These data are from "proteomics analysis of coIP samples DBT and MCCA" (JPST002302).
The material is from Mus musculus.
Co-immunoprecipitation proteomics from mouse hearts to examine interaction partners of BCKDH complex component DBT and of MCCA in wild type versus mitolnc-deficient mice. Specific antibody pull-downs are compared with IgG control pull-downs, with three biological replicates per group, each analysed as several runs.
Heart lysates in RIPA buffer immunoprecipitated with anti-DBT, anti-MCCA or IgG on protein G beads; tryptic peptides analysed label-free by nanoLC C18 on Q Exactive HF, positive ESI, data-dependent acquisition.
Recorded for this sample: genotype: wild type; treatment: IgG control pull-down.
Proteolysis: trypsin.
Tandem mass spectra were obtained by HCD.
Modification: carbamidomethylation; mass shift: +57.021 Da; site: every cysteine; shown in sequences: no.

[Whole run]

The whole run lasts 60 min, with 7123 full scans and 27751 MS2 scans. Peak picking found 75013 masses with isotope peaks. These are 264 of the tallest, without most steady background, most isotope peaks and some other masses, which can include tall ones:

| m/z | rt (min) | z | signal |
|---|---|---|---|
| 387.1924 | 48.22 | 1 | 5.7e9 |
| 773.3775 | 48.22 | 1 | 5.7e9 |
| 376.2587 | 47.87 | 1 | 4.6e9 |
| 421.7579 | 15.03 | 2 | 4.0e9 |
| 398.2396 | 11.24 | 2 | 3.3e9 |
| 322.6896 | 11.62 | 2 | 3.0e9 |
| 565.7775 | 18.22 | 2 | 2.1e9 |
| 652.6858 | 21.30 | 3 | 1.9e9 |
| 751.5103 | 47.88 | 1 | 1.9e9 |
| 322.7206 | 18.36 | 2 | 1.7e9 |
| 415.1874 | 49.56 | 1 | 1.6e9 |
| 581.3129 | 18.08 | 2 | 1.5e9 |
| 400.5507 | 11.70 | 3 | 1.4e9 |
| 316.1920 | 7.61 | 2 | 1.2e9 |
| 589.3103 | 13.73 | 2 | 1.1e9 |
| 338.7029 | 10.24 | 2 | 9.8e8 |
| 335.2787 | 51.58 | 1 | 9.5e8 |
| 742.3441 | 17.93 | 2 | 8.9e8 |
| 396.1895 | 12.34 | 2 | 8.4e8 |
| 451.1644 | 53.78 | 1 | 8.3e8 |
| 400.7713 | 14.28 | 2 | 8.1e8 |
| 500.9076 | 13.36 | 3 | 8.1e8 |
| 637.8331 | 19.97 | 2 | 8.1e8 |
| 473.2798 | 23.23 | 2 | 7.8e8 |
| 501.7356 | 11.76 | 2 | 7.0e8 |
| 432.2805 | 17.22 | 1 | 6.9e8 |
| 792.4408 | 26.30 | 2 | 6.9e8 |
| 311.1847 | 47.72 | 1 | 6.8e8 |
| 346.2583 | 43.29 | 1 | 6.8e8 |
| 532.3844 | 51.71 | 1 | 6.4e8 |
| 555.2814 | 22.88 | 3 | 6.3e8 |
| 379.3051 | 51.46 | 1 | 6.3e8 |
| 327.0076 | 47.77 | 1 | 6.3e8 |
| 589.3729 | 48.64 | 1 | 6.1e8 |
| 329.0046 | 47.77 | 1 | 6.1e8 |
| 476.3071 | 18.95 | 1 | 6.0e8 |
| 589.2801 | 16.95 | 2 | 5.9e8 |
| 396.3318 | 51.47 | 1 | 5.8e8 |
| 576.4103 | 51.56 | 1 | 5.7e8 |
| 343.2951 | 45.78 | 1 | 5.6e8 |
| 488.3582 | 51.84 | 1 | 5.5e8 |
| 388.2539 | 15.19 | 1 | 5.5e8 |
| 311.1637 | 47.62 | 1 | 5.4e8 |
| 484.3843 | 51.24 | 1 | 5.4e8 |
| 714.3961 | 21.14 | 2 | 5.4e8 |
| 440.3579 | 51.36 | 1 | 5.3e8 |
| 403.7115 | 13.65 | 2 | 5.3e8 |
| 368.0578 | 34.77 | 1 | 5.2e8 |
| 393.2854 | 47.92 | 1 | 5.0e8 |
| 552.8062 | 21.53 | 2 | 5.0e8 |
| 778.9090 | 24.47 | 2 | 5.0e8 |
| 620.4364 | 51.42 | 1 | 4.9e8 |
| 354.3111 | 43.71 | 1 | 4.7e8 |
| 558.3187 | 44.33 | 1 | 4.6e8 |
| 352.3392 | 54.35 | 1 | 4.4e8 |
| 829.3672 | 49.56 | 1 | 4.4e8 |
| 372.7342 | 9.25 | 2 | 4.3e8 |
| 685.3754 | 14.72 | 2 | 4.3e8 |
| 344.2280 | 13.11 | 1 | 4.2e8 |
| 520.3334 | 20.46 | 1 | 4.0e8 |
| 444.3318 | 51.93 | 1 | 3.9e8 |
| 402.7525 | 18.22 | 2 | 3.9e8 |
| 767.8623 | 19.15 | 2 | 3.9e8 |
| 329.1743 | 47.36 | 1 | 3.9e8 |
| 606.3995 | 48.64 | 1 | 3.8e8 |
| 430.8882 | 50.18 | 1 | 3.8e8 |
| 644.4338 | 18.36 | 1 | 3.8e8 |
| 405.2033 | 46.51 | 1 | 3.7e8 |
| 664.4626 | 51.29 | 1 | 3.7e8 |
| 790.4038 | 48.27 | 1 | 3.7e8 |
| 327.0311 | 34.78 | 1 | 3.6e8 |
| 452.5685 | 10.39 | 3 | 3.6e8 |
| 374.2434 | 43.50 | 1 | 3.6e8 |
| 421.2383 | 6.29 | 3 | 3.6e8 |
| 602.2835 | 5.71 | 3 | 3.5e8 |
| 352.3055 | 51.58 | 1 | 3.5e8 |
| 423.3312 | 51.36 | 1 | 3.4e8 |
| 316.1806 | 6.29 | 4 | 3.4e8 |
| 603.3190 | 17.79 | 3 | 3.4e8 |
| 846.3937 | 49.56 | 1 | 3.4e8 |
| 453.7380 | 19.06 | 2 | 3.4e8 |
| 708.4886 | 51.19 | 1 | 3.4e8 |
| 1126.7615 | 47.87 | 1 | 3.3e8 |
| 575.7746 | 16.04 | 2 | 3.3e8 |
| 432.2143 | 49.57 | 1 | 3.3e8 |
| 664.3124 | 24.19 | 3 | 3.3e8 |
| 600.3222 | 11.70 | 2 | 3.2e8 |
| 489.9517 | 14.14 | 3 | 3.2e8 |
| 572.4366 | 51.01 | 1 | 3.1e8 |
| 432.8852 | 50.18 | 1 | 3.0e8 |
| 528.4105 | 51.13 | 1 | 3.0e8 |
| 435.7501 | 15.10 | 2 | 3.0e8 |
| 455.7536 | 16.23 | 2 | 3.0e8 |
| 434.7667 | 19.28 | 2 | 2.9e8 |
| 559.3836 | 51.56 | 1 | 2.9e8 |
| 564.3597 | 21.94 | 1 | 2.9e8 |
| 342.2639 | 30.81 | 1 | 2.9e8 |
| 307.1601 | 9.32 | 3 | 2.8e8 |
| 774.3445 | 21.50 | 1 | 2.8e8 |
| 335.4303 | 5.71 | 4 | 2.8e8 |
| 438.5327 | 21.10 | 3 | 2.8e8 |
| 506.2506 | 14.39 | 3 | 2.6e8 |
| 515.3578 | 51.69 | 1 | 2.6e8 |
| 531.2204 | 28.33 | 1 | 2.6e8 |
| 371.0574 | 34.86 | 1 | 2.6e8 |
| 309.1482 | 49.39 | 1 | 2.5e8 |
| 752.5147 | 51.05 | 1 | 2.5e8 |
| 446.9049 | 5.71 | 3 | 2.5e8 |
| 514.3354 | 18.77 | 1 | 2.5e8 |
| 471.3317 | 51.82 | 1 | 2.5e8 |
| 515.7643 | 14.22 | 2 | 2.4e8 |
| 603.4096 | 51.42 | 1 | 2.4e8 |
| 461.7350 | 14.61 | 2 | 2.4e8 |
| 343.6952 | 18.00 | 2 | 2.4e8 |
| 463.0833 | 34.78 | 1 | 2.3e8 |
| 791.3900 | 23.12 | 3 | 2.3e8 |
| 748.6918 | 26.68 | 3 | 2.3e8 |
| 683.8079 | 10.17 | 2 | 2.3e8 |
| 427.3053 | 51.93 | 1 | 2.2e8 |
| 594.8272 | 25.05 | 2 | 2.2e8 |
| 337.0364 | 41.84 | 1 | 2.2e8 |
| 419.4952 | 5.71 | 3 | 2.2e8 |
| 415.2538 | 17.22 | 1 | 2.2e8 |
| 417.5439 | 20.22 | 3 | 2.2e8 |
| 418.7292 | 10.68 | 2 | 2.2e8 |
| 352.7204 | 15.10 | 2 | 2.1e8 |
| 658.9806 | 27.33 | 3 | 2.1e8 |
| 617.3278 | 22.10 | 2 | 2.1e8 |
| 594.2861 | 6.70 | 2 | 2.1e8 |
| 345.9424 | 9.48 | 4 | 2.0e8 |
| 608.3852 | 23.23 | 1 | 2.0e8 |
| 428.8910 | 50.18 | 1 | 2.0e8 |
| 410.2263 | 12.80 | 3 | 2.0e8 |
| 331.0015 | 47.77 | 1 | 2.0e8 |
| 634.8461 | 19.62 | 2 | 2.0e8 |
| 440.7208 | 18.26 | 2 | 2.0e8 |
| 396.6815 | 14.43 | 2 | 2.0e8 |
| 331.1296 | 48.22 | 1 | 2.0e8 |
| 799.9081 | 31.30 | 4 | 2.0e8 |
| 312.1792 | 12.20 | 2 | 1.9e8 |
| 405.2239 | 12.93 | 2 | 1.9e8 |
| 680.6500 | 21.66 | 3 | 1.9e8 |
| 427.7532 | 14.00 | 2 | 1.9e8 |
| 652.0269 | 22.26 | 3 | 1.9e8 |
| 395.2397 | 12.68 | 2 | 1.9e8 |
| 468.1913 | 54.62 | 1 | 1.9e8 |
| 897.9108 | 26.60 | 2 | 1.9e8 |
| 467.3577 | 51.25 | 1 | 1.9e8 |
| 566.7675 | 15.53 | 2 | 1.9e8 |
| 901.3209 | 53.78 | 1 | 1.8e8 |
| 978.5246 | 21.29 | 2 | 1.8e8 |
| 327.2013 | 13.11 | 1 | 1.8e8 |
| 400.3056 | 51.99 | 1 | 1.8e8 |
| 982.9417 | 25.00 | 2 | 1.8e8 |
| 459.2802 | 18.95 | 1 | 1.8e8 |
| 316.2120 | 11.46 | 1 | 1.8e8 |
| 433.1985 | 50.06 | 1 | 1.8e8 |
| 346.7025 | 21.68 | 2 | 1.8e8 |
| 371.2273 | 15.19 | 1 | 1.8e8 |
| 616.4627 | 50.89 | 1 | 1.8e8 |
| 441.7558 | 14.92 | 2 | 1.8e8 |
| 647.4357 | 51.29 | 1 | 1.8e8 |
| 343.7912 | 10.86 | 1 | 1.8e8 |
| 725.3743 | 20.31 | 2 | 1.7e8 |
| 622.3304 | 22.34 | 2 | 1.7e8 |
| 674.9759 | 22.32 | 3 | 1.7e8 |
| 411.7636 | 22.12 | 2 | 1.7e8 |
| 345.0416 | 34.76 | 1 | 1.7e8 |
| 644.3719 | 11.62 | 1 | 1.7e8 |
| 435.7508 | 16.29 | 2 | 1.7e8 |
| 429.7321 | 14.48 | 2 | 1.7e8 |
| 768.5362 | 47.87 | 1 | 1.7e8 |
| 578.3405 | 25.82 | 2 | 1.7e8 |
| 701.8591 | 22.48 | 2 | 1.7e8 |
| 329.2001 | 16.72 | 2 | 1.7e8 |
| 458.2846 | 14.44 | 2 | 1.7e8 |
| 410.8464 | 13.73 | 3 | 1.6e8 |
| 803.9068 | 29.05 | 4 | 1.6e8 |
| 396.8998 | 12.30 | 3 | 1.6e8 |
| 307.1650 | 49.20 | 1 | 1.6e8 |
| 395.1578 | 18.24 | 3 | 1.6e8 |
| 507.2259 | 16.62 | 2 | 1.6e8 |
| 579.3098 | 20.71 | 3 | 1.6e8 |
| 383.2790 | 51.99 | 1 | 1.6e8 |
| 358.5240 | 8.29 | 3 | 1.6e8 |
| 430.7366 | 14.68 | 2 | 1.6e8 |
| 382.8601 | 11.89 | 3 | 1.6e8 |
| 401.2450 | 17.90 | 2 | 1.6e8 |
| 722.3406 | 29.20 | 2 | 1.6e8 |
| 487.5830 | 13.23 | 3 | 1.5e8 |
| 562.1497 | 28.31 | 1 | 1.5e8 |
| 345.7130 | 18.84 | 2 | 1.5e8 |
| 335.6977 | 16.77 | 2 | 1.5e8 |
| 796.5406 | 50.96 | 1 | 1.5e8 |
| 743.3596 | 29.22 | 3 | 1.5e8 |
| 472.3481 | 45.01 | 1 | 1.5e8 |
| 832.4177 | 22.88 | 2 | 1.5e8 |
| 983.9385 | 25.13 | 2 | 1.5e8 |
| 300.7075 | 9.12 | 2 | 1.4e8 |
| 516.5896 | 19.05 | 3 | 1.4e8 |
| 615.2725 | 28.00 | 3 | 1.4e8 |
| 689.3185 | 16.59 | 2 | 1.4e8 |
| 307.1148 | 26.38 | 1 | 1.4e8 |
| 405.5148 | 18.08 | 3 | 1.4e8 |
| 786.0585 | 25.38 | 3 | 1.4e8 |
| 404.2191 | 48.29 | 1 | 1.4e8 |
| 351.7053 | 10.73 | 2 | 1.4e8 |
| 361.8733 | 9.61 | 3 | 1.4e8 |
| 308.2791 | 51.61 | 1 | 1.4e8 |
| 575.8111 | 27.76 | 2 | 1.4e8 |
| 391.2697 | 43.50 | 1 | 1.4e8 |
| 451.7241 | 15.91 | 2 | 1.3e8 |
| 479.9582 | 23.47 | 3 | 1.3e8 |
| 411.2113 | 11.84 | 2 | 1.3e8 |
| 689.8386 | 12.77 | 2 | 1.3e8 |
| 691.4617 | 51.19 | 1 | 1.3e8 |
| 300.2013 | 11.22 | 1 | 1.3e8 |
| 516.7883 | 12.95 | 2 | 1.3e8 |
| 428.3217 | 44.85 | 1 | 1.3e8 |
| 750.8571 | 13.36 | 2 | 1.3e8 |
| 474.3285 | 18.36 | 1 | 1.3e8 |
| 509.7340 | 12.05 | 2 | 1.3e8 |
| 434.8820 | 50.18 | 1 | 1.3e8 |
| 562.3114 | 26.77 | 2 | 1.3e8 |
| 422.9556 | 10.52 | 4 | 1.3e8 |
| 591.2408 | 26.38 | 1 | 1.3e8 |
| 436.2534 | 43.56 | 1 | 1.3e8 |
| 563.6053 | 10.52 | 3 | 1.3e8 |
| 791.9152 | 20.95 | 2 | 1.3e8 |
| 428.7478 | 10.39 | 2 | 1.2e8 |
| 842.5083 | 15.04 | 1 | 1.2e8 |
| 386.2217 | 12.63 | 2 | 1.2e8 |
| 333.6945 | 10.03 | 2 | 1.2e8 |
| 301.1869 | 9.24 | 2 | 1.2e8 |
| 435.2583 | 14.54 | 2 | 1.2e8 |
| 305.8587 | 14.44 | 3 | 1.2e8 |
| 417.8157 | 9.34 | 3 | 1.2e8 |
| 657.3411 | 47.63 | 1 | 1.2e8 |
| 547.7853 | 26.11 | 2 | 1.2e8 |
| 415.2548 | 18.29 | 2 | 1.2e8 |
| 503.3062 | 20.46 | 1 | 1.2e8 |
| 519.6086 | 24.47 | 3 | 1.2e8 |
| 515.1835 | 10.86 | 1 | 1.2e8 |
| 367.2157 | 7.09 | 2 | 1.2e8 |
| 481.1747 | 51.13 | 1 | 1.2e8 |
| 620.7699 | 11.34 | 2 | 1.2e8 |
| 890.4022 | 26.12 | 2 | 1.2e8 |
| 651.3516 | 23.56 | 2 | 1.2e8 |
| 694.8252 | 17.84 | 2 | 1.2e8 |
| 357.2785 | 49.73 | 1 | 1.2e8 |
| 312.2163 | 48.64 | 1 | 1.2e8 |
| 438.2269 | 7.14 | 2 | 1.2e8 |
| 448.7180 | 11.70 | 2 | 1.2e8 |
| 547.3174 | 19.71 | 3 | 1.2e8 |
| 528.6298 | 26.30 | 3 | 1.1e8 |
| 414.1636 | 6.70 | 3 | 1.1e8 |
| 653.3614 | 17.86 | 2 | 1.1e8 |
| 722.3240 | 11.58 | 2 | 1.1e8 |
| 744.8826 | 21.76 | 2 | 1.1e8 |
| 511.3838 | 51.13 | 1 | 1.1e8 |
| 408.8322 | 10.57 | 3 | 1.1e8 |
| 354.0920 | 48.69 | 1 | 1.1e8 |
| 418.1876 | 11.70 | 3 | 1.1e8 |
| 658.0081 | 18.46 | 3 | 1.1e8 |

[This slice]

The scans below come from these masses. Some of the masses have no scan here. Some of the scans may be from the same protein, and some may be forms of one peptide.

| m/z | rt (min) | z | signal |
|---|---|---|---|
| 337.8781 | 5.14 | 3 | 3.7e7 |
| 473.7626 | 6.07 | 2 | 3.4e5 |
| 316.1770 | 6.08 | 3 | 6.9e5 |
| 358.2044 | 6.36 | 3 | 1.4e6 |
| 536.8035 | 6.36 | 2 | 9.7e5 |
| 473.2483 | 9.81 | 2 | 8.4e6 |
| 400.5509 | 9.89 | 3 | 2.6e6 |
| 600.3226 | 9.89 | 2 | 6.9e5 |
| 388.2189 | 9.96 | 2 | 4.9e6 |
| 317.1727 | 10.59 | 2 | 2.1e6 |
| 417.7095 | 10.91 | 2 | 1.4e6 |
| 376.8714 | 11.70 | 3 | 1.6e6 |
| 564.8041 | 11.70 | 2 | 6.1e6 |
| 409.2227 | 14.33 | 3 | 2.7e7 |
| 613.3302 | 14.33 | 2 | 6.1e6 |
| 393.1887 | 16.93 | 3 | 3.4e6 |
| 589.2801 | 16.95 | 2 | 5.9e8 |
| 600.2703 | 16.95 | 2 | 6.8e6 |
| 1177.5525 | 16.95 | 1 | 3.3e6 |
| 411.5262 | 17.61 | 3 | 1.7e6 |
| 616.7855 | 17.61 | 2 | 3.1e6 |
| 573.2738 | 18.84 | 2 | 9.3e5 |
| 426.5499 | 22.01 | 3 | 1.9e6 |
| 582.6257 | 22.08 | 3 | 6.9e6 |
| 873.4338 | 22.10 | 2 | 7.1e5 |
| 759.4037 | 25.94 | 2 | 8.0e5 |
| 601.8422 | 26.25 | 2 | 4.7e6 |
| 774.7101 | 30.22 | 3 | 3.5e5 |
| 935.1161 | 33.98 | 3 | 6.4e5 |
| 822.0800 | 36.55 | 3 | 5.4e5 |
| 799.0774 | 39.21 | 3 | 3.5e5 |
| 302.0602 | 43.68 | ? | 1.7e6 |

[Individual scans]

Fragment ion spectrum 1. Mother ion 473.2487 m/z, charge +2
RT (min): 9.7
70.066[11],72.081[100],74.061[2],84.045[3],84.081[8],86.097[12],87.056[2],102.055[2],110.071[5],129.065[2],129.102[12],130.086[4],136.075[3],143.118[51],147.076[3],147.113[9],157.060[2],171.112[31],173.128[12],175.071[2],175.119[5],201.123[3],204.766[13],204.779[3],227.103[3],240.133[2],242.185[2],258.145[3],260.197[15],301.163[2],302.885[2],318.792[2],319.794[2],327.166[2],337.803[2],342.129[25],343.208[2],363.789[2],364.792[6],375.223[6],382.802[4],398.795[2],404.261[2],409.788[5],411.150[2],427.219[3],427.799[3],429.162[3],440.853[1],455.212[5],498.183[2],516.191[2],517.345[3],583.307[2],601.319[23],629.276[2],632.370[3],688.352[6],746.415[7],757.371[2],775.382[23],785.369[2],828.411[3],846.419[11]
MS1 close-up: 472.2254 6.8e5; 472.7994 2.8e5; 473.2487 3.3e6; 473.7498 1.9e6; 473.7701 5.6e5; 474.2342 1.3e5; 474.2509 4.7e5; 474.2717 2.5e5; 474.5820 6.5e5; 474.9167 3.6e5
Identified fragments: y1 +K = 147.113, y2 +L = 260.197, y3 +D = 375.223, y5 +PE = 601.319, y5++ = 301.163, y6 +S = 688.352, y7 +S = 775.382, y8 +A = 846.419, b2 +VA = 171.112, b3 +S = 258.145, y1-H2O = 129.102, y1-NH3 = 130.086, y2-H2O = 242.185, y5-H2O = 583.307, y7-H2O = 757.371, y8-H2O = 828.411, b3-H2O = 240.133, b4-H2O = 327.166, a2 = 143.118, internal-SS-CO = 147.076, internal-SS-H2O = 157.060, internal-SS = 175.071, internal-PE = 227.103, internal-PED = 342.129, internal-SPED = 429.162, internal-PEDL = 455.212, imm. P = 70.066, imm. V = 72.081, imm. E-H2O = 84.045, imm. K-NH3 = 84.081, imm. L/I = 86.097, imm. E = 102.055
Top hit: VASSPEDLK (confidence 0.99)
Source protein: Small ribosomal subunit protein mS27 (Mrps27, Q8BK72)

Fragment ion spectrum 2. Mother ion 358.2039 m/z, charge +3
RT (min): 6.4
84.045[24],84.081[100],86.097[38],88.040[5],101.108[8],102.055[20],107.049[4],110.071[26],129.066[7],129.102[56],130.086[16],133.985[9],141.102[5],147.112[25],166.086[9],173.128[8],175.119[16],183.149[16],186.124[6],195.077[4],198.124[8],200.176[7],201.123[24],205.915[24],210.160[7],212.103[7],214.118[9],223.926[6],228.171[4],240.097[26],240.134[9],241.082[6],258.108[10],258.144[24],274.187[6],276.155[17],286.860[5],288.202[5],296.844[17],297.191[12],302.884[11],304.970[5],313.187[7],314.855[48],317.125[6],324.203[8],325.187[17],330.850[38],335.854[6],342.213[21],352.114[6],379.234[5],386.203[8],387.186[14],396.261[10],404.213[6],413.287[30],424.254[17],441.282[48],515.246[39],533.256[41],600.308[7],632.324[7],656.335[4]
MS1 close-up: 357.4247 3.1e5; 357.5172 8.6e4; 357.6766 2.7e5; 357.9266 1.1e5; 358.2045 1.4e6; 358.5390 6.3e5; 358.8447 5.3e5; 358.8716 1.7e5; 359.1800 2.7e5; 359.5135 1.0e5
Identified fragments: y1 +K = 147.112, y2 +E = 276.155, y3 +Q = 404.213, y4 +E = 533.256, y5 +V = 632.324, b2 +KV = 228.171, b3 +N = 342.213, b4 +V = 441.282, y1-H2O = 129.102, y1-NH3 = 130.086, y2-H2O = 258.144, y3-H2O = 386.203, y3-NH3 = 387.186, y4-H2O = 515.246, b2-H2O = 210.160, b3-H2O = 324.203, b3-NH3 = 325.187, b4-NH3 = 424.254, a1 = 101.108, a2 = 200.176, a4 = 413.287, internal-VNV = 313.187, imm. E-H2O = 84.045, imm. K-NH3 = 84.081, imm. E = 102.055
Top hit: KVNVVEQEK (confidence 0.99)
Source protein: Alpha-enolase (Eno1, P17182)

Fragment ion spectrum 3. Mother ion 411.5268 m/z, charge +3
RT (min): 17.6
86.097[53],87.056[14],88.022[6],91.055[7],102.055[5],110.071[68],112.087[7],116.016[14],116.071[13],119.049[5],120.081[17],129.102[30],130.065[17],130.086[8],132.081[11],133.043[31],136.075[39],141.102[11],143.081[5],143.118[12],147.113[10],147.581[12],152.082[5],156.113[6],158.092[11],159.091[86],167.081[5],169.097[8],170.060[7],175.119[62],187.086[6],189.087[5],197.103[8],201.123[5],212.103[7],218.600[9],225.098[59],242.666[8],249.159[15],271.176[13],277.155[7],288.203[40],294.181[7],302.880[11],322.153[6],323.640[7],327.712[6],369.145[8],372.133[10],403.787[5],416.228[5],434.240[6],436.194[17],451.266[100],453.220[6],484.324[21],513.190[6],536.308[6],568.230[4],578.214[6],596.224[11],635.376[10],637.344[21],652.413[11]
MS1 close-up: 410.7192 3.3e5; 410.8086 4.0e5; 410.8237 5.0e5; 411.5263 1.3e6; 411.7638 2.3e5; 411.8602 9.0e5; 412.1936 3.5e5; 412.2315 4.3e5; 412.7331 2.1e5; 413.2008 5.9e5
Identified fragments: y1 +R = 175.119, y2 +L = 288.203, y3 +Y = 451.266, y4 +W = 637.344, b2 +HS = 225.098, b3 +P = 322.153, b4 +N = 436.194, b4++ = 218.600, b5 +C = 596.224, y1-NH3 = 158.092, y2-NH3 = 271.176, y3-NH3 = 434.240, b5-H2O = 578.214, a2 = 197.103, a5 = 568.230, internal-PN = 212.103, internal-YL-CO = 249.159, internal-YL = 277.155, internal-PNC = 372.133, imm. L/I = 86.097, imm. N = 87.056, imm. H = 110.071, imm. R-NH3 = 112.087, imm. C(cam) = 133.043, imm. Y = 136.075, imm. W = 159.091
Top hit: HSPNCWYLR (confidence 0.99)
Source protein: Small ribosomal subunit protein mS27 (Mrps27, Q8BK72)

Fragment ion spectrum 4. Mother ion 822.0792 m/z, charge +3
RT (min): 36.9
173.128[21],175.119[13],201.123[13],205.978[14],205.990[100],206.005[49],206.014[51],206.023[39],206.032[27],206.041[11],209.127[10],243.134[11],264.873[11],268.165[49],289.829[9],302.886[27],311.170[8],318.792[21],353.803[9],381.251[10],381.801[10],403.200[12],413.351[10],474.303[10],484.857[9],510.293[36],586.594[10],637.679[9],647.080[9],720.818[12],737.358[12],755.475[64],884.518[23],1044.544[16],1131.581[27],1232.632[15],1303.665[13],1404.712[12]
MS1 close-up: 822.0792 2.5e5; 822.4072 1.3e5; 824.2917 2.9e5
Identified fragments: y1 +R = 175.119, y4 +SVL = 474.303, y7 +PLA = 755.475, y8 +E = 884.518, y9 +C = 1044.544, y10 +S = 1131.581, y11 +T = 1232.632, y12 +A = 1303.665, y13 +T = 1404.712, b2 +(+26.02)-LQ = 268.165, b3 +L = 381.251, b4 +E = 510.293
Top hit: (+26.02)-LQLEYCNLTATSCEPLASVLR (confidence 0.85)
Source protein: Ribonuclease inhibitor (Rnh1, Q91VI7)

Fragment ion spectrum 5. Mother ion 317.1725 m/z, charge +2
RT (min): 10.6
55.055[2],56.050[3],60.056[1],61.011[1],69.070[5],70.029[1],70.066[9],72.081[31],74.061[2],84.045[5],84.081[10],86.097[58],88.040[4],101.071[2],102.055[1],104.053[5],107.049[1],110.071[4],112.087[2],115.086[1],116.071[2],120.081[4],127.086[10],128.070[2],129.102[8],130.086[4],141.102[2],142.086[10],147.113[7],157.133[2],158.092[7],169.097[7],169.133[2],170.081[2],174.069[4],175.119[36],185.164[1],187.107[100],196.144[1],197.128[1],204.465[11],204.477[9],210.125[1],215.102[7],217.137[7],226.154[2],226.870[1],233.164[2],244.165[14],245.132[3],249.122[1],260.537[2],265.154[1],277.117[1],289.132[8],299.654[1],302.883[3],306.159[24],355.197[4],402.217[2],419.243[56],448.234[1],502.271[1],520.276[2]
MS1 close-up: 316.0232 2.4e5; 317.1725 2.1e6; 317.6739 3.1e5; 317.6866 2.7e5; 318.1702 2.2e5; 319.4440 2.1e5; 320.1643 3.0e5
Identified fragments: none made
Top hit: no reliable match

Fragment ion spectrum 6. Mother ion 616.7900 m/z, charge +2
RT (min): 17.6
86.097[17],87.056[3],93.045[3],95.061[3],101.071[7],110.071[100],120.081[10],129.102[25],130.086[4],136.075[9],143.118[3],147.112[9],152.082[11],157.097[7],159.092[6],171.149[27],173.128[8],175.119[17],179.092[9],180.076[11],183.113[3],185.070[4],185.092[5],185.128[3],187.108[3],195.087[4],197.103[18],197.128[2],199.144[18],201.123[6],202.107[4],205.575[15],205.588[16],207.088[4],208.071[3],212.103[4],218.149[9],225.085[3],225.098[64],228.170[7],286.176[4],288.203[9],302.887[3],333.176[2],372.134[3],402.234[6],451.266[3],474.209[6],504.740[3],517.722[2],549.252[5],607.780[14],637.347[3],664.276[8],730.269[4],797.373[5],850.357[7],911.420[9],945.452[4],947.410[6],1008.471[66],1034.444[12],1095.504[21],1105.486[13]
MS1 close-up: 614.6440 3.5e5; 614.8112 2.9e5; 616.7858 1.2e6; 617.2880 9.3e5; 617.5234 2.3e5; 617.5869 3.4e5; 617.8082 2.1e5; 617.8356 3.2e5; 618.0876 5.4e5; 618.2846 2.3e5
The same neutral mass as scan 3, at another charge and at about the same time. Recurring here: that scan's b2, y1, y2, y3 and y4.
Identified fragments: y1 +R = 175.119, y2 +L = 288.203, y3 +Y = 451.266, y4 +W = 637.347, y5 +C = 797.373, y6 +N = 911.420, y7 +P = 1008.471, y7++ = 504.740, y8 +S = 1095.504, b2 +HS = 225.098, b2-H2O = 207.088, a2 = 197.103, prec-H2O++ = 607.780, internal-SP-CO = 157.097, internal-SP = 185.092, internal-PN = 212.103, internal-PNC = 372.134, imm. L/I = 86.097, imm. N = 87.056, imm. H = 110.071, imm. Y = 136.075, imm. W = 159.092
Top hit: HSPNCWYLR (confidence 0.90)
Source protein: Small ribosomal subunit protein mS27 (Mrps27, Q8BK72)

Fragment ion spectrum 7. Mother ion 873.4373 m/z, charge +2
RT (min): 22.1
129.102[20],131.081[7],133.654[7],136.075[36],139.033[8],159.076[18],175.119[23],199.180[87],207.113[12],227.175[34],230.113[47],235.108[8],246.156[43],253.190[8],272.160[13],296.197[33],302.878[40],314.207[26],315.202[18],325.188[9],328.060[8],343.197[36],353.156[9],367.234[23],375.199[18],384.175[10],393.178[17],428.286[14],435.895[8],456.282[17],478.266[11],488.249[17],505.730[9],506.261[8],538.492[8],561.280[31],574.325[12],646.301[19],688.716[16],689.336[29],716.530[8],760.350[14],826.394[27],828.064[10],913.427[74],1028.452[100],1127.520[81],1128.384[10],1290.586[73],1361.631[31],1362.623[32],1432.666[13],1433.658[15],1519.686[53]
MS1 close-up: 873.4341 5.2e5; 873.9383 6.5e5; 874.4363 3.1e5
Identified fragments: y1 +R = 175.119, y2 +A = 246.156, y3 +E = 375.199, y4 +W = 561.280, y5 +Q = 689.336, y6 +H = 826.394, y7 +S = 913.427, y8 +D = 1028.452, y9 +V = 1127.520, y10 +Y = 1290.586, y11 +A = 1361.631, y12 +A = 1432.666, y13 +S = 1519.686, y13++ = 760.350, b2 +LL = 227.175, b3 +S = 314.207, b5 +AA = 456.282, y8-H2O++ = 505.730, b3-H2O = 296.197, b4-H2O = 367.234, a2 = 199.180, a5 = 428.286, internal-SA-CO = 131.081, internal-SA = 159.076, internal-AY-CO = 207.113, internal-SAA = 230.113, internal-AY = 235.108, internal-LSA = 272.160, internal-LSAA = 343.197, internal-SHQ = 353.156, internal-SAAY = 393.178, imm. Y = 136.075, y11 M+1 = 1362.623, y12 M+1 = 1433.658
Top hit: LLSAAYVDSHQWEAR (confidence 0.99)
Source protein: Small ribosomal subunit protein mS27 (Mrps27, Q8BK72)

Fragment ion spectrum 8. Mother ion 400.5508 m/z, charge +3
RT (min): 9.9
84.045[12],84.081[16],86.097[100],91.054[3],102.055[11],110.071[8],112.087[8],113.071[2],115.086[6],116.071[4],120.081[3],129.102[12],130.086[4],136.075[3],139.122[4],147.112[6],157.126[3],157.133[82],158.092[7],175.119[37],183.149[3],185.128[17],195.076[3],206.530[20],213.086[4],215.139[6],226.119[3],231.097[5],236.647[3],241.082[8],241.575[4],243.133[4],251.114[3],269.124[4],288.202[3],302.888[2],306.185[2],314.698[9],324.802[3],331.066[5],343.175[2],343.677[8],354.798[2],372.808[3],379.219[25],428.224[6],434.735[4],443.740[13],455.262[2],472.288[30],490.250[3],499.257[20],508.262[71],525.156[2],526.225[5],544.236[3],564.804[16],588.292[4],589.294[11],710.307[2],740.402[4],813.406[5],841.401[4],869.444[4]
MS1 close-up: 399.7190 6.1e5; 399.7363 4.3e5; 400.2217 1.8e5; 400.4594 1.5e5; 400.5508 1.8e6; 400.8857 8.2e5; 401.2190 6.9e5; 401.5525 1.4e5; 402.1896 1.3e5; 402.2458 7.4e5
Identified fragments: y1 +R = 175.119, y2 +L = 288.202, y4 +PS = 472.288, y4++ = 236.647, y5++ +R = 314.698, y6++ +E = 379.219, y7++ +E = 443.740, y8++ +E = 508.262, y9++ +L = 564.804, b2 +AL = 185.128, y1-NH3 = 158.092, y4-NH3 = 455.262, y5-NH3++ = 306.185, y6-NH3 = 740.402, y7-NH3 = 869.444, y7-H2O++ = 434.735, y8-H2O++ = 499.257, a2 = 157.133, internal-LE-CO = 215.139, internal-LE = 243.133, internal-EEER = 544.236, imm. E-H2O = 84.045, imm. L/I = 86.097, imm. E = 102.055, imm. R-NH3 = 112.087
Top hit: ALEEERPSLR (confidence 0.99)
Source protein: Ribonuclease inhibitor (Rnh1, Q91VI7)

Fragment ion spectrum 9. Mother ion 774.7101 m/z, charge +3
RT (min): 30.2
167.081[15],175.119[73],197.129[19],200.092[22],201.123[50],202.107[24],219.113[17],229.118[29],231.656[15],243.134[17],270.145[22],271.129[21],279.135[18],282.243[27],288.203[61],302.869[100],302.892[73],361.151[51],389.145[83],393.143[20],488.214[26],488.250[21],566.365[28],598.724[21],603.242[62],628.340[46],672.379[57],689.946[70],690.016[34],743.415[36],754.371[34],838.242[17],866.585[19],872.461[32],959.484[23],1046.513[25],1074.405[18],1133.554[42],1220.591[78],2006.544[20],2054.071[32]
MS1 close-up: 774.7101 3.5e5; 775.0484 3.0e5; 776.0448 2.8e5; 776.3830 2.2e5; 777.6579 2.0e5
Identified fragments: y1 +R = 175.119, y6 = 672.379, y7 +A = 743.415, y8 +E = 872.461, y9 +S = 959.484, y10 +S = 1046.513, y11 +S = 1133.554, y12 +S = 1220.591, y15++ +SSL = 754.371, b3 +(-17.03)-QNY = 389.145, b4 +V = 488.214, b5 +D = 603.242, a3 = 361.151, internal-SL = 201.123, internal-DL = 229.118
Top hit: (-17.03)-QNYVDLVSSLSSSSEAPSQGKR (confidence 0.99)
Source protein: Enoyl-CoA delta isomerase 2 (Eci2, Q9WUR2)

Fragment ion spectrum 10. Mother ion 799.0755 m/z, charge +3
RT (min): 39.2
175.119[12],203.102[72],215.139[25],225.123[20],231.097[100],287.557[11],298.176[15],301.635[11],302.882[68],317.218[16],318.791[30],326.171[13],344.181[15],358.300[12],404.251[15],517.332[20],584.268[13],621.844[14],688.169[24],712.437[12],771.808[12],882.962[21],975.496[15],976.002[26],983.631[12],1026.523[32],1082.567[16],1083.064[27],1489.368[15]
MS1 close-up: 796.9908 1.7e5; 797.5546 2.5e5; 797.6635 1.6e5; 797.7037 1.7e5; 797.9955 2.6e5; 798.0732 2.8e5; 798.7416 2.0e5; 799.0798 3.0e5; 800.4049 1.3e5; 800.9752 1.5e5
Identified fragments: none made
Top hit: no peptide assigned

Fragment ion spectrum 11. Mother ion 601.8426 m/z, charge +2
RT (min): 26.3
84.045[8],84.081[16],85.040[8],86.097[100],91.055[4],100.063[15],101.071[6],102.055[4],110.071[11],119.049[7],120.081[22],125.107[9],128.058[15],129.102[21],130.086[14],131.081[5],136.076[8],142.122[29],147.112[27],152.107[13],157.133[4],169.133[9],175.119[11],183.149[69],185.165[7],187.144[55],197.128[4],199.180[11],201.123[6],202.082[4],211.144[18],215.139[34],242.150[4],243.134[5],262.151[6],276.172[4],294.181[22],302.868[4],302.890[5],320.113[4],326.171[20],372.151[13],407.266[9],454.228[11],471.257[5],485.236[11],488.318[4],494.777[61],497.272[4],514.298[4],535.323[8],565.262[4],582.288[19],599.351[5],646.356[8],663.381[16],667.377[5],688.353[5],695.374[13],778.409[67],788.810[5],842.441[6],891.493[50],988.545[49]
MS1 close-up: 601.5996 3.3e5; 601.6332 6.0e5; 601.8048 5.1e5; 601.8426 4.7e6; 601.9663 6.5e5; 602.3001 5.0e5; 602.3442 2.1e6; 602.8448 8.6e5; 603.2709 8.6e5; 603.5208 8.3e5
Identified fragments: y1 +K = 147.112, y2 +F = 294.181, y3 +L = 407.266, y4 +Q = 535.323, y5 +Q = 663.381, y6 +D = 778.409, y7 +L = 891.493, y8 +P = 988.545, y8++ = 494.777, b2 +LT = 215.139, y1-H2O = 129.102, y1-NH3 = 130.086, y2-H2O = 276.172, y5-NH3 = 646.356, b2-H2O = 197.128, a2 = 187.144, internal-PL-CO = 183.149, internal-PL = 211.144, internal-QL = 242.150, internal-PLD = 326.171, internal-DQQ = 372.151, internal-PLDQ = 454.228, internal-LDQQ = 485.236, internal-PLDQQ = 582.288, internal-PLDQQL = 695.374, imm. Q-NH3 = 84.045, imm. K-NH3 = 84.081, imm. L/I = 86.097, imm. Q = 101.071, imm. F = 120.081
Top hit: LTPLDQQLFK (confidence 0.99)
Source protein: Glycine N-acyltransferase-like protein Keg1 (Keg1, Q9DCY0)

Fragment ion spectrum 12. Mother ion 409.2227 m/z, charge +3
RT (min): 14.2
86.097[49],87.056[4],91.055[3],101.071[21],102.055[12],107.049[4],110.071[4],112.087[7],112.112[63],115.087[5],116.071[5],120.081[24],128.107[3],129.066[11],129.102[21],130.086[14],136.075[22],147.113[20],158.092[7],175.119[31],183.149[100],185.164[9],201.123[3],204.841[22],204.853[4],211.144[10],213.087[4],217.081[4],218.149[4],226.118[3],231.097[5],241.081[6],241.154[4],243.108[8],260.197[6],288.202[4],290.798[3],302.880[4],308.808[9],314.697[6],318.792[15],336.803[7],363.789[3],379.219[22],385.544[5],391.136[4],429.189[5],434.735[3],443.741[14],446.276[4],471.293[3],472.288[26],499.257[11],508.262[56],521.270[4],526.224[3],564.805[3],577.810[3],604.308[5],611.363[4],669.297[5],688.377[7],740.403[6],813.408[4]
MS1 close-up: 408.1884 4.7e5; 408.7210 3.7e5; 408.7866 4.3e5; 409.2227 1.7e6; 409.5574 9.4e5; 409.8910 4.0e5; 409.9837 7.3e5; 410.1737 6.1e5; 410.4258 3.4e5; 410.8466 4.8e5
Against scan 8, this peptide measures about 26.02 Da heavier. The peaks in common include that scan's y1, y2, y4, y5++, y6++, y7++, y8++ and y9++. Moved by the same mass: scan 8's b2 to 211.144.
Identified fragments: y1 +R = 175.119, y2 +L = 288.202, y4 +PS = 472.288, y5++ +R = 314.697, y6++ +E = 379.219, y7++ +E = 443.741, y8++ +E = 508.262, y9++ +L = 564.805, b2 +(+26.02)-AL = 211.144, y1-NH3 = 158.092, y5-NH3 = 611.363, y6-NH3 = 740.403, y7-H2O++ = 434.735, y8-H2O++ = 499.257, a2 = 183.149, internal-SL = 201.123, imm. L/I = 86.097, imm. E = 102.055, imm. R-NH3 = 112.087
Top hit: (+26.02)-ALEEERPSLR (confidence 0.85)
Source protein: Ribonuclease inhibitor (Rnh1, Q91VI7)

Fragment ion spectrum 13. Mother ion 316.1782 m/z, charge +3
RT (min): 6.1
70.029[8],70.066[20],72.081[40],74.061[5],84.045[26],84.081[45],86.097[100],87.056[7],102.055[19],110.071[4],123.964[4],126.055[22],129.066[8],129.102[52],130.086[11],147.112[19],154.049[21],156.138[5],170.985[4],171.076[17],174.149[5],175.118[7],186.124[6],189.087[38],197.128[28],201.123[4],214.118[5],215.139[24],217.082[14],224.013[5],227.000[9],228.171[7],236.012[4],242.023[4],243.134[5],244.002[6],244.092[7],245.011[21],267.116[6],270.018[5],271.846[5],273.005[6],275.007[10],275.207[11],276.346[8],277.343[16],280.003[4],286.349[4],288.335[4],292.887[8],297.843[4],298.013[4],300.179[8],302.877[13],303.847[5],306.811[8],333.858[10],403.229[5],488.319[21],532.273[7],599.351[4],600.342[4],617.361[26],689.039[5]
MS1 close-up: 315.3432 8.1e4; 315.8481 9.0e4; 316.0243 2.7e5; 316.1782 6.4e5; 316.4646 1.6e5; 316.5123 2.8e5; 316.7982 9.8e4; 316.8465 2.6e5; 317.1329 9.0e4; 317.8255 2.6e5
Identified fragments: y1 +K = 147.112, y1++ = 74.061, y2 +K = 275.207, y4 +NV = 488.319, y5 +E = 617.361, b2 +SE = 217.082, y1-H2O = 129.102, y1-NH3 = 130.086, y5-H2O = 599.351, y5-H2O++ = 300.179, a2 = 189.087, imm. V = 72.081, imm. E-H2O = 84.045, imm. K-NH3 = 84.081, imm. L/I = 86.097, imm. N = 87.056, imm. E = 102.055
Top hit: SEIENVKK (confidence 0.95)

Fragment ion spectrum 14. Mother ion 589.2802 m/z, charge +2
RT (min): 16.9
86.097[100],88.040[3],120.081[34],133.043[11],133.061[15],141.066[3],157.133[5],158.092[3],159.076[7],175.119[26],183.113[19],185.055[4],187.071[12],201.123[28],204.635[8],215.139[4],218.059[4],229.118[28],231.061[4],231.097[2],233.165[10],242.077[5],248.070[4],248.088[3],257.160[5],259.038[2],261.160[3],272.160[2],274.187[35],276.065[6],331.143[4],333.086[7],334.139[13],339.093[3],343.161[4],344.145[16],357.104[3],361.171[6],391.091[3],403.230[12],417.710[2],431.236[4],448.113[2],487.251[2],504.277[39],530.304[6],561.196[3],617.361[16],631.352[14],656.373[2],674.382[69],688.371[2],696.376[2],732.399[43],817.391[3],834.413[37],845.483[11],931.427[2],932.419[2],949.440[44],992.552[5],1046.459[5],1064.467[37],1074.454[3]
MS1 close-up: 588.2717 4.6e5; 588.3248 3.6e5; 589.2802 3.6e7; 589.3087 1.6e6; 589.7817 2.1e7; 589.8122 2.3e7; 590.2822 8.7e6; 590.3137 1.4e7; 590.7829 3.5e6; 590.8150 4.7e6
Identified fragments: y1 +R = 175.119, y2 +V = 274.187, y3 +E = 403.230, y4 +T = 504.277, y5 +L = 617.361, y6 +G = 674.382, y7 +C = 834.413, y7++ = 417.710, y8 +D = 949.440, y9 +D = 1064.467, b2 +LD = 229.118, b3 +D = 344.145, b5 +CG = 561.196, y1-NH3 = 158.092, y2-NH3 = 257.160, y4-NH3 = 487.251, y6-H2O = 656.373, y7-NH3 = 817.391, y8-H2O = 931.427, y8-NH3 = 932.419, y9-H2O = 1046.459, a2 = 201.123, internal-LT = 215.139, internal-CG = 218.059, internal-DD = 231.061, internal-TE = 231.097, internal-DC-CO = 248.070, internal-GLT = 272.160, internal-DC = 276.065, internal-CGL = 331.143, internal-DCG = 333.086, internal-DDC = 391.091, internal-DDCG = 448.113, imm. L/I = 86.097, imm. D = 88.040, imm. C(cam) = 133.043
Top hit: LDDCGLTEVR (confidence 0.99)
Source protein: Ribonuclease inhibitor (Rnh1, Q91VI7)

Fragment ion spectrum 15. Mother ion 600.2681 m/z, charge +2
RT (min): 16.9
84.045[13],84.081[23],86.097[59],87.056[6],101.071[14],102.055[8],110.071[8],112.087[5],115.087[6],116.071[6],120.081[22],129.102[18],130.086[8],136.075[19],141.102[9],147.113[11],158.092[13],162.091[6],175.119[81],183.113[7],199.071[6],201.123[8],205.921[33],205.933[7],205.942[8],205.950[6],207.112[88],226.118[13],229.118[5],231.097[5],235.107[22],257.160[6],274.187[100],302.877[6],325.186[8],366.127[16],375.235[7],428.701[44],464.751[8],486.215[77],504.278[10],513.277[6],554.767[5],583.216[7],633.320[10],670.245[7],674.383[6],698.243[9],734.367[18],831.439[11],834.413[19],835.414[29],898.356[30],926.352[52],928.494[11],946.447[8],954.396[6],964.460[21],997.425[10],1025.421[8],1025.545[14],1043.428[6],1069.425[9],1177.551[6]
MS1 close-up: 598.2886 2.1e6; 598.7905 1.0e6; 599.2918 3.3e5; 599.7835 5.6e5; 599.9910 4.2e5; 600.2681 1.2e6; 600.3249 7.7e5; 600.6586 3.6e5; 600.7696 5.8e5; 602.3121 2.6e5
Identified fragments: none made
Top hit: no peptide assigned

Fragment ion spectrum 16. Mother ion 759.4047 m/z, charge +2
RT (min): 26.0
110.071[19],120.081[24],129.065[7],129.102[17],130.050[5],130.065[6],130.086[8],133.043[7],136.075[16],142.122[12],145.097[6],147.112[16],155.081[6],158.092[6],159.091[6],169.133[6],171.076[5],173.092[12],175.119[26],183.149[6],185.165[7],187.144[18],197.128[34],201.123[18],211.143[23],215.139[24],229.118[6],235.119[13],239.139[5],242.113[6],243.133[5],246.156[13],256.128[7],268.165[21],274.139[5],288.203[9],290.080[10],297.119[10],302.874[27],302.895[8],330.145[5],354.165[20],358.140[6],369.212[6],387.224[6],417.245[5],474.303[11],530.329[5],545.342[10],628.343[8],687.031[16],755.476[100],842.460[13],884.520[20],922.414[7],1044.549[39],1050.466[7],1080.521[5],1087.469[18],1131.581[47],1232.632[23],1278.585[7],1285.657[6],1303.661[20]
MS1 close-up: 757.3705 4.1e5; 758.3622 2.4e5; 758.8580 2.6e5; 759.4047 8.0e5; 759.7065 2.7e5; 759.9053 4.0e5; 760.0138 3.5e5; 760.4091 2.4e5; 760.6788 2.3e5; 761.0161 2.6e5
Against scan 4, this peptide measures about 946.42 Da lighter. Recurring here: scan 4's y1, y4, y7, y8, y9, y10, y11 and y12.
Identified fragments: y1 +R = 175.119, y2 +L = 288.203, y4 +SV = 474.303, y5 +A = 545.342, y7 +PL = 755.476, y8 +E = 884.520, y9 +C = 1044.549, y10 +S = 1131.581, y11 +T = 1232.632, y12 +A = 1303.661, b2 +LT = 215.139, b4 +AT = 387.224, y1-NH3 = 158.092, y12-H2O = 1285.657, b2-H2O = 197.128, b3-H2O = 268.165, b4-H2O = 369.212, a2 = 187.144, internal-TA-CO = 145.097, internal-TA-H2O = 155.081, internal-TA = 173.092, internal-PL-CO = 183.149, internal-PL = 211.143, internal-TAT-H2O = 256.128, internal-TAT = 274.139, internal-CE = 290.080, imm. C(cam) = 133.043
Top hit: LTATSCEPLASVLR (confidence 0.99)
Source protein: Ribonuclease inhibitor (Rnh1, Q91VI7)

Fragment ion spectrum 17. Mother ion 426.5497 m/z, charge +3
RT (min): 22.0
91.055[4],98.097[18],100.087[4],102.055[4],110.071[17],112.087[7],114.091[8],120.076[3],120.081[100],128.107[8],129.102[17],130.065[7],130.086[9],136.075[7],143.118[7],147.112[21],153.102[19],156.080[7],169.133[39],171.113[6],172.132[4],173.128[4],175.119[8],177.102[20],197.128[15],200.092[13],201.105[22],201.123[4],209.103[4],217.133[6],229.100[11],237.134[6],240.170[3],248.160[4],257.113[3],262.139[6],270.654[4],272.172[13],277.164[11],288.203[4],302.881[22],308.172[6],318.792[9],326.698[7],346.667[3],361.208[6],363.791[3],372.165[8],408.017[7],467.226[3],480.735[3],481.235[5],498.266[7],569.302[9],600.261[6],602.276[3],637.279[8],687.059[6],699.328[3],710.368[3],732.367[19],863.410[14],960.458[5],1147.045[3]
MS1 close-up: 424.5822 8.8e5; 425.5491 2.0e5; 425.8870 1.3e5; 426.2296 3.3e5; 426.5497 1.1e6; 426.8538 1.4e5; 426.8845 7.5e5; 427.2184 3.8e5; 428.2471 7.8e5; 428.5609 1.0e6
Identified fragments: y1 +K = 147.112, y2 +D = 262.139, y3 +V = 361.208, y4 +H = 498.266, y5 +A = 569.302, y6 +Y = 732.367, y7 +M = 863.410, y8 +P = 960.458, y8++ = 480.735, b2 +LG = 171.113, y1-H2O = 129.102, y1-NH3 = 130.086, y4-NH3 = 481.235, b2-H2O = 153.102, a2 = 143.118, internal-PM-CO = 201.105, internal-AH = 209.103, internal-PM = 229.100, internal-HV = 237.134, internal-AHV = 308.172, internal-YAH = 372.165, internal-PMYAH = 600.261, internal-PMYAHV = 699.328, imm. H = 110.071, imm. F = 120.081, imm. Y = 136.075
Top hit: LGFPMYAHVDK (confidence 0.99)
Source protein: Glycine N-acyltransferase-like protein Keg1 (Keg1, Q9DCY0)

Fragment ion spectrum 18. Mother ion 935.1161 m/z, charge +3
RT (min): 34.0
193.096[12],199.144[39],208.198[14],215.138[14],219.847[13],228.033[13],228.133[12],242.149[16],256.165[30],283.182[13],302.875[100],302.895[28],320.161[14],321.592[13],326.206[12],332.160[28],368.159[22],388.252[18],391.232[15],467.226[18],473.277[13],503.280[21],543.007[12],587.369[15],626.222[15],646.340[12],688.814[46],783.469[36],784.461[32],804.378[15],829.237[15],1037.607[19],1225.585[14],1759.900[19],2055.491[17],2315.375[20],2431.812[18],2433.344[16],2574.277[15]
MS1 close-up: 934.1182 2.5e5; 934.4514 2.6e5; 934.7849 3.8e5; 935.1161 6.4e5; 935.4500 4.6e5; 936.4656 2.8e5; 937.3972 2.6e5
Identified fragments: y6++ = 332.160, y11 = 1225.585, b13++ = 688.814
Top hit: SSKACGANLPENFSISQIFSQAM(+15.99)AAR isolated at M+2 (confidence 0.30)
Source protein: Bifunctional epoxide hydrolase 2 (Ephx2, P34914), if the peptide is right

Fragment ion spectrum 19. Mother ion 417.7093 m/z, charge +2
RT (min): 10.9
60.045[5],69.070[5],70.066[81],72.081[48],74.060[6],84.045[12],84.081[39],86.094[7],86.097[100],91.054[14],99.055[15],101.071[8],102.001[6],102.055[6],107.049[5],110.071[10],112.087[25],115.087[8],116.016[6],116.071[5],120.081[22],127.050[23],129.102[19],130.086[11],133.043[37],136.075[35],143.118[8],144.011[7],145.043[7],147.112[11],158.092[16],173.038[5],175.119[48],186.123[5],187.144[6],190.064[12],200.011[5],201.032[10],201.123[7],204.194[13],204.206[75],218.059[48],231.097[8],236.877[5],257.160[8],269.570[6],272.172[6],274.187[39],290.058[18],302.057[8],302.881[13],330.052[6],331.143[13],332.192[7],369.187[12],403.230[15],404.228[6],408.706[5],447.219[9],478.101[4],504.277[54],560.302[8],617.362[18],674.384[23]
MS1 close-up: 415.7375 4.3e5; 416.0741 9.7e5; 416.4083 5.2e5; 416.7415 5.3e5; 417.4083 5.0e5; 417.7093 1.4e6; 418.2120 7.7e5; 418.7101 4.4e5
Against scan 14, this peptide measures about 343.14 Da lighter. Recurring here: scan 14's y1, y2, y3, y4, y5 and y6. Shifted by that mass: scan 14's b5 to 218.059 (b2 here).
Identified fragments: y1 +R = 175.119, y2 +V = 274.187, y3 +E = 403.230, y4 +T = 504.277, y5 +L = 617.362, y6 +G = 674.384, b2 +CG = 218.059, b3 +L = 331.143, y1-NH3 = 158.092, y2-NH3 = 257.160, a1 = 133.043, a2 = 190.064, prec-H2O++ = 408.706, internal-TE = 231.097, imm. V = 72.081, imm. T = 74.060, imm. E-H2O = 84.045, imm. L/I = 86.097, imm. E = 102.055, imm. R-NH3 = 112.087
Top hit: CGLTEVR (confidence 0.99)
Source protein: Ribonuclease inhibitor (Rnh1, Q91VI7)

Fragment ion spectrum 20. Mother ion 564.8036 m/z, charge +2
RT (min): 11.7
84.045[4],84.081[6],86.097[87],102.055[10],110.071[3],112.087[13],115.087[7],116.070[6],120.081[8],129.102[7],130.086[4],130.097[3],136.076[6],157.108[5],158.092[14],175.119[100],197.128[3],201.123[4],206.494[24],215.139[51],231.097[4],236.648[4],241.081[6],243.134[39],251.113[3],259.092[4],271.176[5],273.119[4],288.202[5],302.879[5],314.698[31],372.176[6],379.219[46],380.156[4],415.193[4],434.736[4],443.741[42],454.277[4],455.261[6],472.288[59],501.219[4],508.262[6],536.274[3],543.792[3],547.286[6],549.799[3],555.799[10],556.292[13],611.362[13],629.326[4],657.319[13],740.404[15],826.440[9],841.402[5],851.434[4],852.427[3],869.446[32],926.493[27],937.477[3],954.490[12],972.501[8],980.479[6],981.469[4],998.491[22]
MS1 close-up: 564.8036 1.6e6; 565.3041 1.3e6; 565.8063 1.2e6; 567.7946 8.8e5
Compared with scan 8, this peptide measures about 71.04 Da lighter. Recurring here: scan 8's y1, y2, y4, y4++, y5++, y6++, y7++ and y8++.
Identified fragments: y1 +R = 175.119, y2 +L = 288.202, y4 +PS = 472.288, y4++ = 236.648, y5++ +R = 314.698, y6++ +E = 379.219, y7++ +E = 443.741, y8++ +E = 508.262, b2 +LE = 243.134, b3 +E = 372.176, b4 +E = 501.219, b5 +R = 657.319, b7 +PS = 841.402, b8 +L = 954.490, y1-H2O = 157.108, y1-NH3 = 158.092, y2-NH3 = 271.176, y4-H2O = 454.277, y4-NH3 = 455.261, y5-NH3 = 611.362, y6-NH3 = 740.404, y7-NH3 = 869.446, y7-H2O++ = 434.736, y8-NH3 = 998.491, a2 = 215.139, a5 = 629.326, a8 = 926.493, prec-H2O++ = 555.799, prec-NH3++ = 556.292, internal-SL = 201.123, internal-EE-CO = 231.097, internal-EE-H2O = 241.081, internal-EE = 259.092, internal-EER = 415.193, imm. E-H2O = 84.045, imm. L/I = 86.097, imm. E = 102.055, imm. R-NH3 = 112.087
Top hit: LEEERPSLR (confidence 0.99)
Source protein: Ribonuclease inhibitor (Rnh1, Q91VI7)

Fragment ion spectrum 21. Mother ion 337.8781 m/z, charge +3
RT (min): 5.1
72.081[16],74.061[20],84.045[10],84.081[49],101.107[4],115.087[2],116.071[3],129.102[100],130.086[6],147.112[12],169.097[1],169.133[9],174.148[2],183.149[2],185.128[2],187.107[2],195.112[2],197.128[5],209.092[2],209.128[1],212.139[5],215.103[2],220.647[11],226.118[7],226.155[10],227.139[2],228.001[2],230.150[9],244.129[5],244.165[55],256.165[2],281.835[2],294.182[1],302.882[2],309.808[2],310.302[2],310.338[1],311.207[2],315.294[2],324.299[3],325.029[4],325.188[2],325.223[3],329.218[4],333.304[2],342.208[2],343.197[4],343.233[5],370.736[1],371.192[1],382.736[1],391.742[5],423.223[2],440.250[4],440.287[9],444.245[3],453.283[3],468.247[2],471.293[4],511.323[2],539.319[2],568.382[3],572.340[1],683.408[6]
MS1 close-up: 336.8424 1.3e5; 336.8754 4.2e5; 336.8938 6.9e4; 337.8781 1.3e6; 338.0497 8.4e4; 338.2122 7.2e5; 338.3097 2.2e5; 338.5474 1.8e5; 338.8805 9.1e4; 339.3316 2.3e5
Identified fragments: y1 +K = 147.112, y1++ = 74.061, y2 +P = 244.165, y3 +V = 343.233, b2 +IA = 185.128, y1-H2O = 129.102, y1-NH3 = 130.086, y2-H2O = 226.155, y2-NH3 = 227.139, y3-H2O = 325.223, y4-NH3 = 440.250, imm. V = 72.081, imm. E-H2O = 84.045, imm. K-NH3 = 84.081, imm. K = 101.107
Top hit: IAKLENVPK (confidence 0.25)

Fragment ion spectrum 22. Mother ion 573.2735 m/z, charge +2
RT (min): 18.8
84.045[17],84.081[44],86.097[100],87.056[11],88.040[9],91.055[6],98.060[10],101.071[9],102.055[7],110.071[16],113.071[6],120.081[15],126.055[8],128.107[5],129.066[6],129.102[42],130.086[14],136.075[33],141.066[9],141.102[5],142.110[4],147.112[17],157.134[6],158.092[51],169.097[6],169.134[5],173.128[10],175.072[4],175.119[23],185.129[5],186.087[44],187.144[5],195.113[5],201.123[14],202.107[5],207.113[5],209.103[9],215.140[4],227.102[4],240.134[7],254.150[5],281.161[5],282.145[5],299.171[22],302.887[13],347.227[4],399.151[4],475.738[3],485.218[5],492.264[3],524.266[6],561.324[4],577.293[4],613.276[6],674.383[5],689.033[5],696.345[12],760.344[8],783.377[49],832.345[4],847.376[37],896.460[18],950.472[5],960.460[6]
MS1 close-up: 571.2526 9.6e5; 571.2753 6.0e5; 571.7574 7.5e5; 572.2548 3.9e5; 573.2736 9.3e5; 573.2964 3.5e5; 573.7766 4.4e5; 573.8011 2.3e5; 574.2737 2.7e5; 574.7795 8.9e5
Identified fragments: y1 +R = 175.119, y3 +M(+15.99)Y = 485.218, y4 +Q = 613.276, y5 +F = 760.344, y6 +S = 847.376, y7 +I = 960.460, b2 +NA = 186.087, b3 +I = 299.171, y5-CH4SO = 696.345, y6-CH4SO = 783.377, y7-CH4SO = 896.460, b3-H2O = 281.161, b3-NH3 = 282.145, a1 = 87.056, a2 = 158.092, internal-AI-CO = 157.134, internal-IS-CO = 173.128, internal-AI = 185.129, internal-IS = 201.123, imm. Q-NH3 = 84.045, imm. L/I = 86.097, imm. Q = 101.071, imm. F = 120.081, imm. Y = 136.075
Top hit: NAISFQM(+15.99)YR (confidence 0.99)
Source protein: Enoyl-CoA delta isomerase 2 (Eci2, Q9WUR2)

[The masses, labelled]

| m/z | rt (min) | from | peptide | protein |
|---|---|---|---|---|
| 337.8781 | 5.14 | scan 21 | IAKLENVPK (only a guess) | - |
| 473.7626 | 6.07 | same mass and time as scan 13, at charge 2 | SEIENVKK | - |
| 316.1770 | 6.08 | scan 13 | SEIENVKK | - |
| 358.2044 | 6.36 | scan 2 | KVNVVEQEK | Eno1 |
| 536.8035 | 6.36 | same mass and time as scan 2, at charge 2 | KVNVVEQEK | Eno1 |
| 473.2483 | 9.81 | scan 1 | VASSPEDLK | Mrps27 |
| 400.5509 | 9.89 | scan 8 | ALEEERPSLR | Rnh1 |
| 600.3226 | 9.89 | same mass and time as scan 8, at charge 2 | ALEEERPSLR | Rnh1 |
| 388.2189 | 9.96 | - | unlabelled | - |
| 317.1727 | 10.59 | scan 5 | unlabelled | - |
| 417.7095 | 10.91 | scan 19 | CGLTEVR | Rnh1 |
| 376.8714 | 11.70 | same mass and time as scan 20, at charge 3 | LEEERPSLR | Rnh1 |
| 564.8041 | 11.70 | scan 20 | LEEERPSLR | Rnh1 |
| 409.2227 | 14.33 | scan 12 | (+26.02)-ALEEERPSLR | Rnh1 |
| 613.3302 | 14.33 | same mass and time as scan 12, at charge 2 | (+26.02)-ALEEERPSLR | Rnh1 |
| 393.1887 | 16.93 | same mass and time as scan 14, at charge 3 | LDDCGLTEVR | Rnh1 |
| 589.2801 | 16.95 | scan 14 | LDDCGLTEVR | Rnh1 |
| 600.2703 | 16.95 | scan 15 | unlabelled | - |
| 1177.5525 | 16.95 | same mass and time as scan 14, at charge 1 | LDDCGLTEVR | Rnh1 |
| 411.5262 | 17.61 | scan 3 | HSPNCWYLR | Mrps27 |
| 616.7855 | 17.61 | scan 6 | HSPNCWYLR | Mrps27 |
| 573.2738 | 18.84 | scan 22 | NAISFQM(+15.99)YR | Eci2 |
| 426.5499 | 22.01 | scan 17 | LGFPMYAHVDK | Keg1 |
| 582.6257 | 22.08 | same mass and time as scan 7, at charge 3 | LLSAAYVDSHQWEAR | Mrps27 |
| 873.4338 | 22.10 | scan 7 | LLSAAYVDSHQWEAR | Mrps27 |
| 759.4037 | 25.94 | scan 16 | LTATSCEPLASVLR | Rnh1 |
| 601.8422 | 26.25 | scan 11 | LTPLDQQLFK | Keg1 |
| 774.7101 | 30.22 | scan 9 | (-17.03)-QNYVDLVSSLSSSSEAPSQGKR | Eci2 |
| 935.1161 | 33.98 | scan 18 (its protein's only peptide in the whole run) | SSKACGANLPENFSISQIFSQAM(+15.99)AAR isolated at M+2 (only a guess) | Ephx2, if the peptide is right (rests on one peptide) |
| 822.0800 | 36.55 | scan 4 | (+26.02)-LQLEYCNLTATSCEPLASVLR | Rnh1 |
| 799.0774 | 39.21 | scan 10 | unlabelled | - |
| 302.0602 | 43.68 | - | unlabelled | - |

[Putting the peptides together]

- Scans 1, 3, 6 and 7: 3 peptides of Small ribosomal subunit protein mS27 (Mrps27, Q8BK72). These scans cover residues 29-43, 97-105 and 266-274 of its 415 residues.
- Scans 4, 8, 12, 14, 16, 19 and 20: 6 peptides of Ribonuclease inhibitor (Rnh1, Q91VI7). These scans cover residues 30-39, 142-162 and 444-453 of its 456 residues.
- Scans 9 and 22: 2 peptides of Enoyl-CoA delta isomerase 2 (Eci2, Q9WUR2). These scans cover residues 107-128 and 160-168 of its 391 residues.
- Scans 11 and 17: 2 peptides of Glycine N-acyltransferase-like protein Keg1 (Keg1, Q9DCY0). These scans cover residues 159-168 and 256-266 of its 295 residues.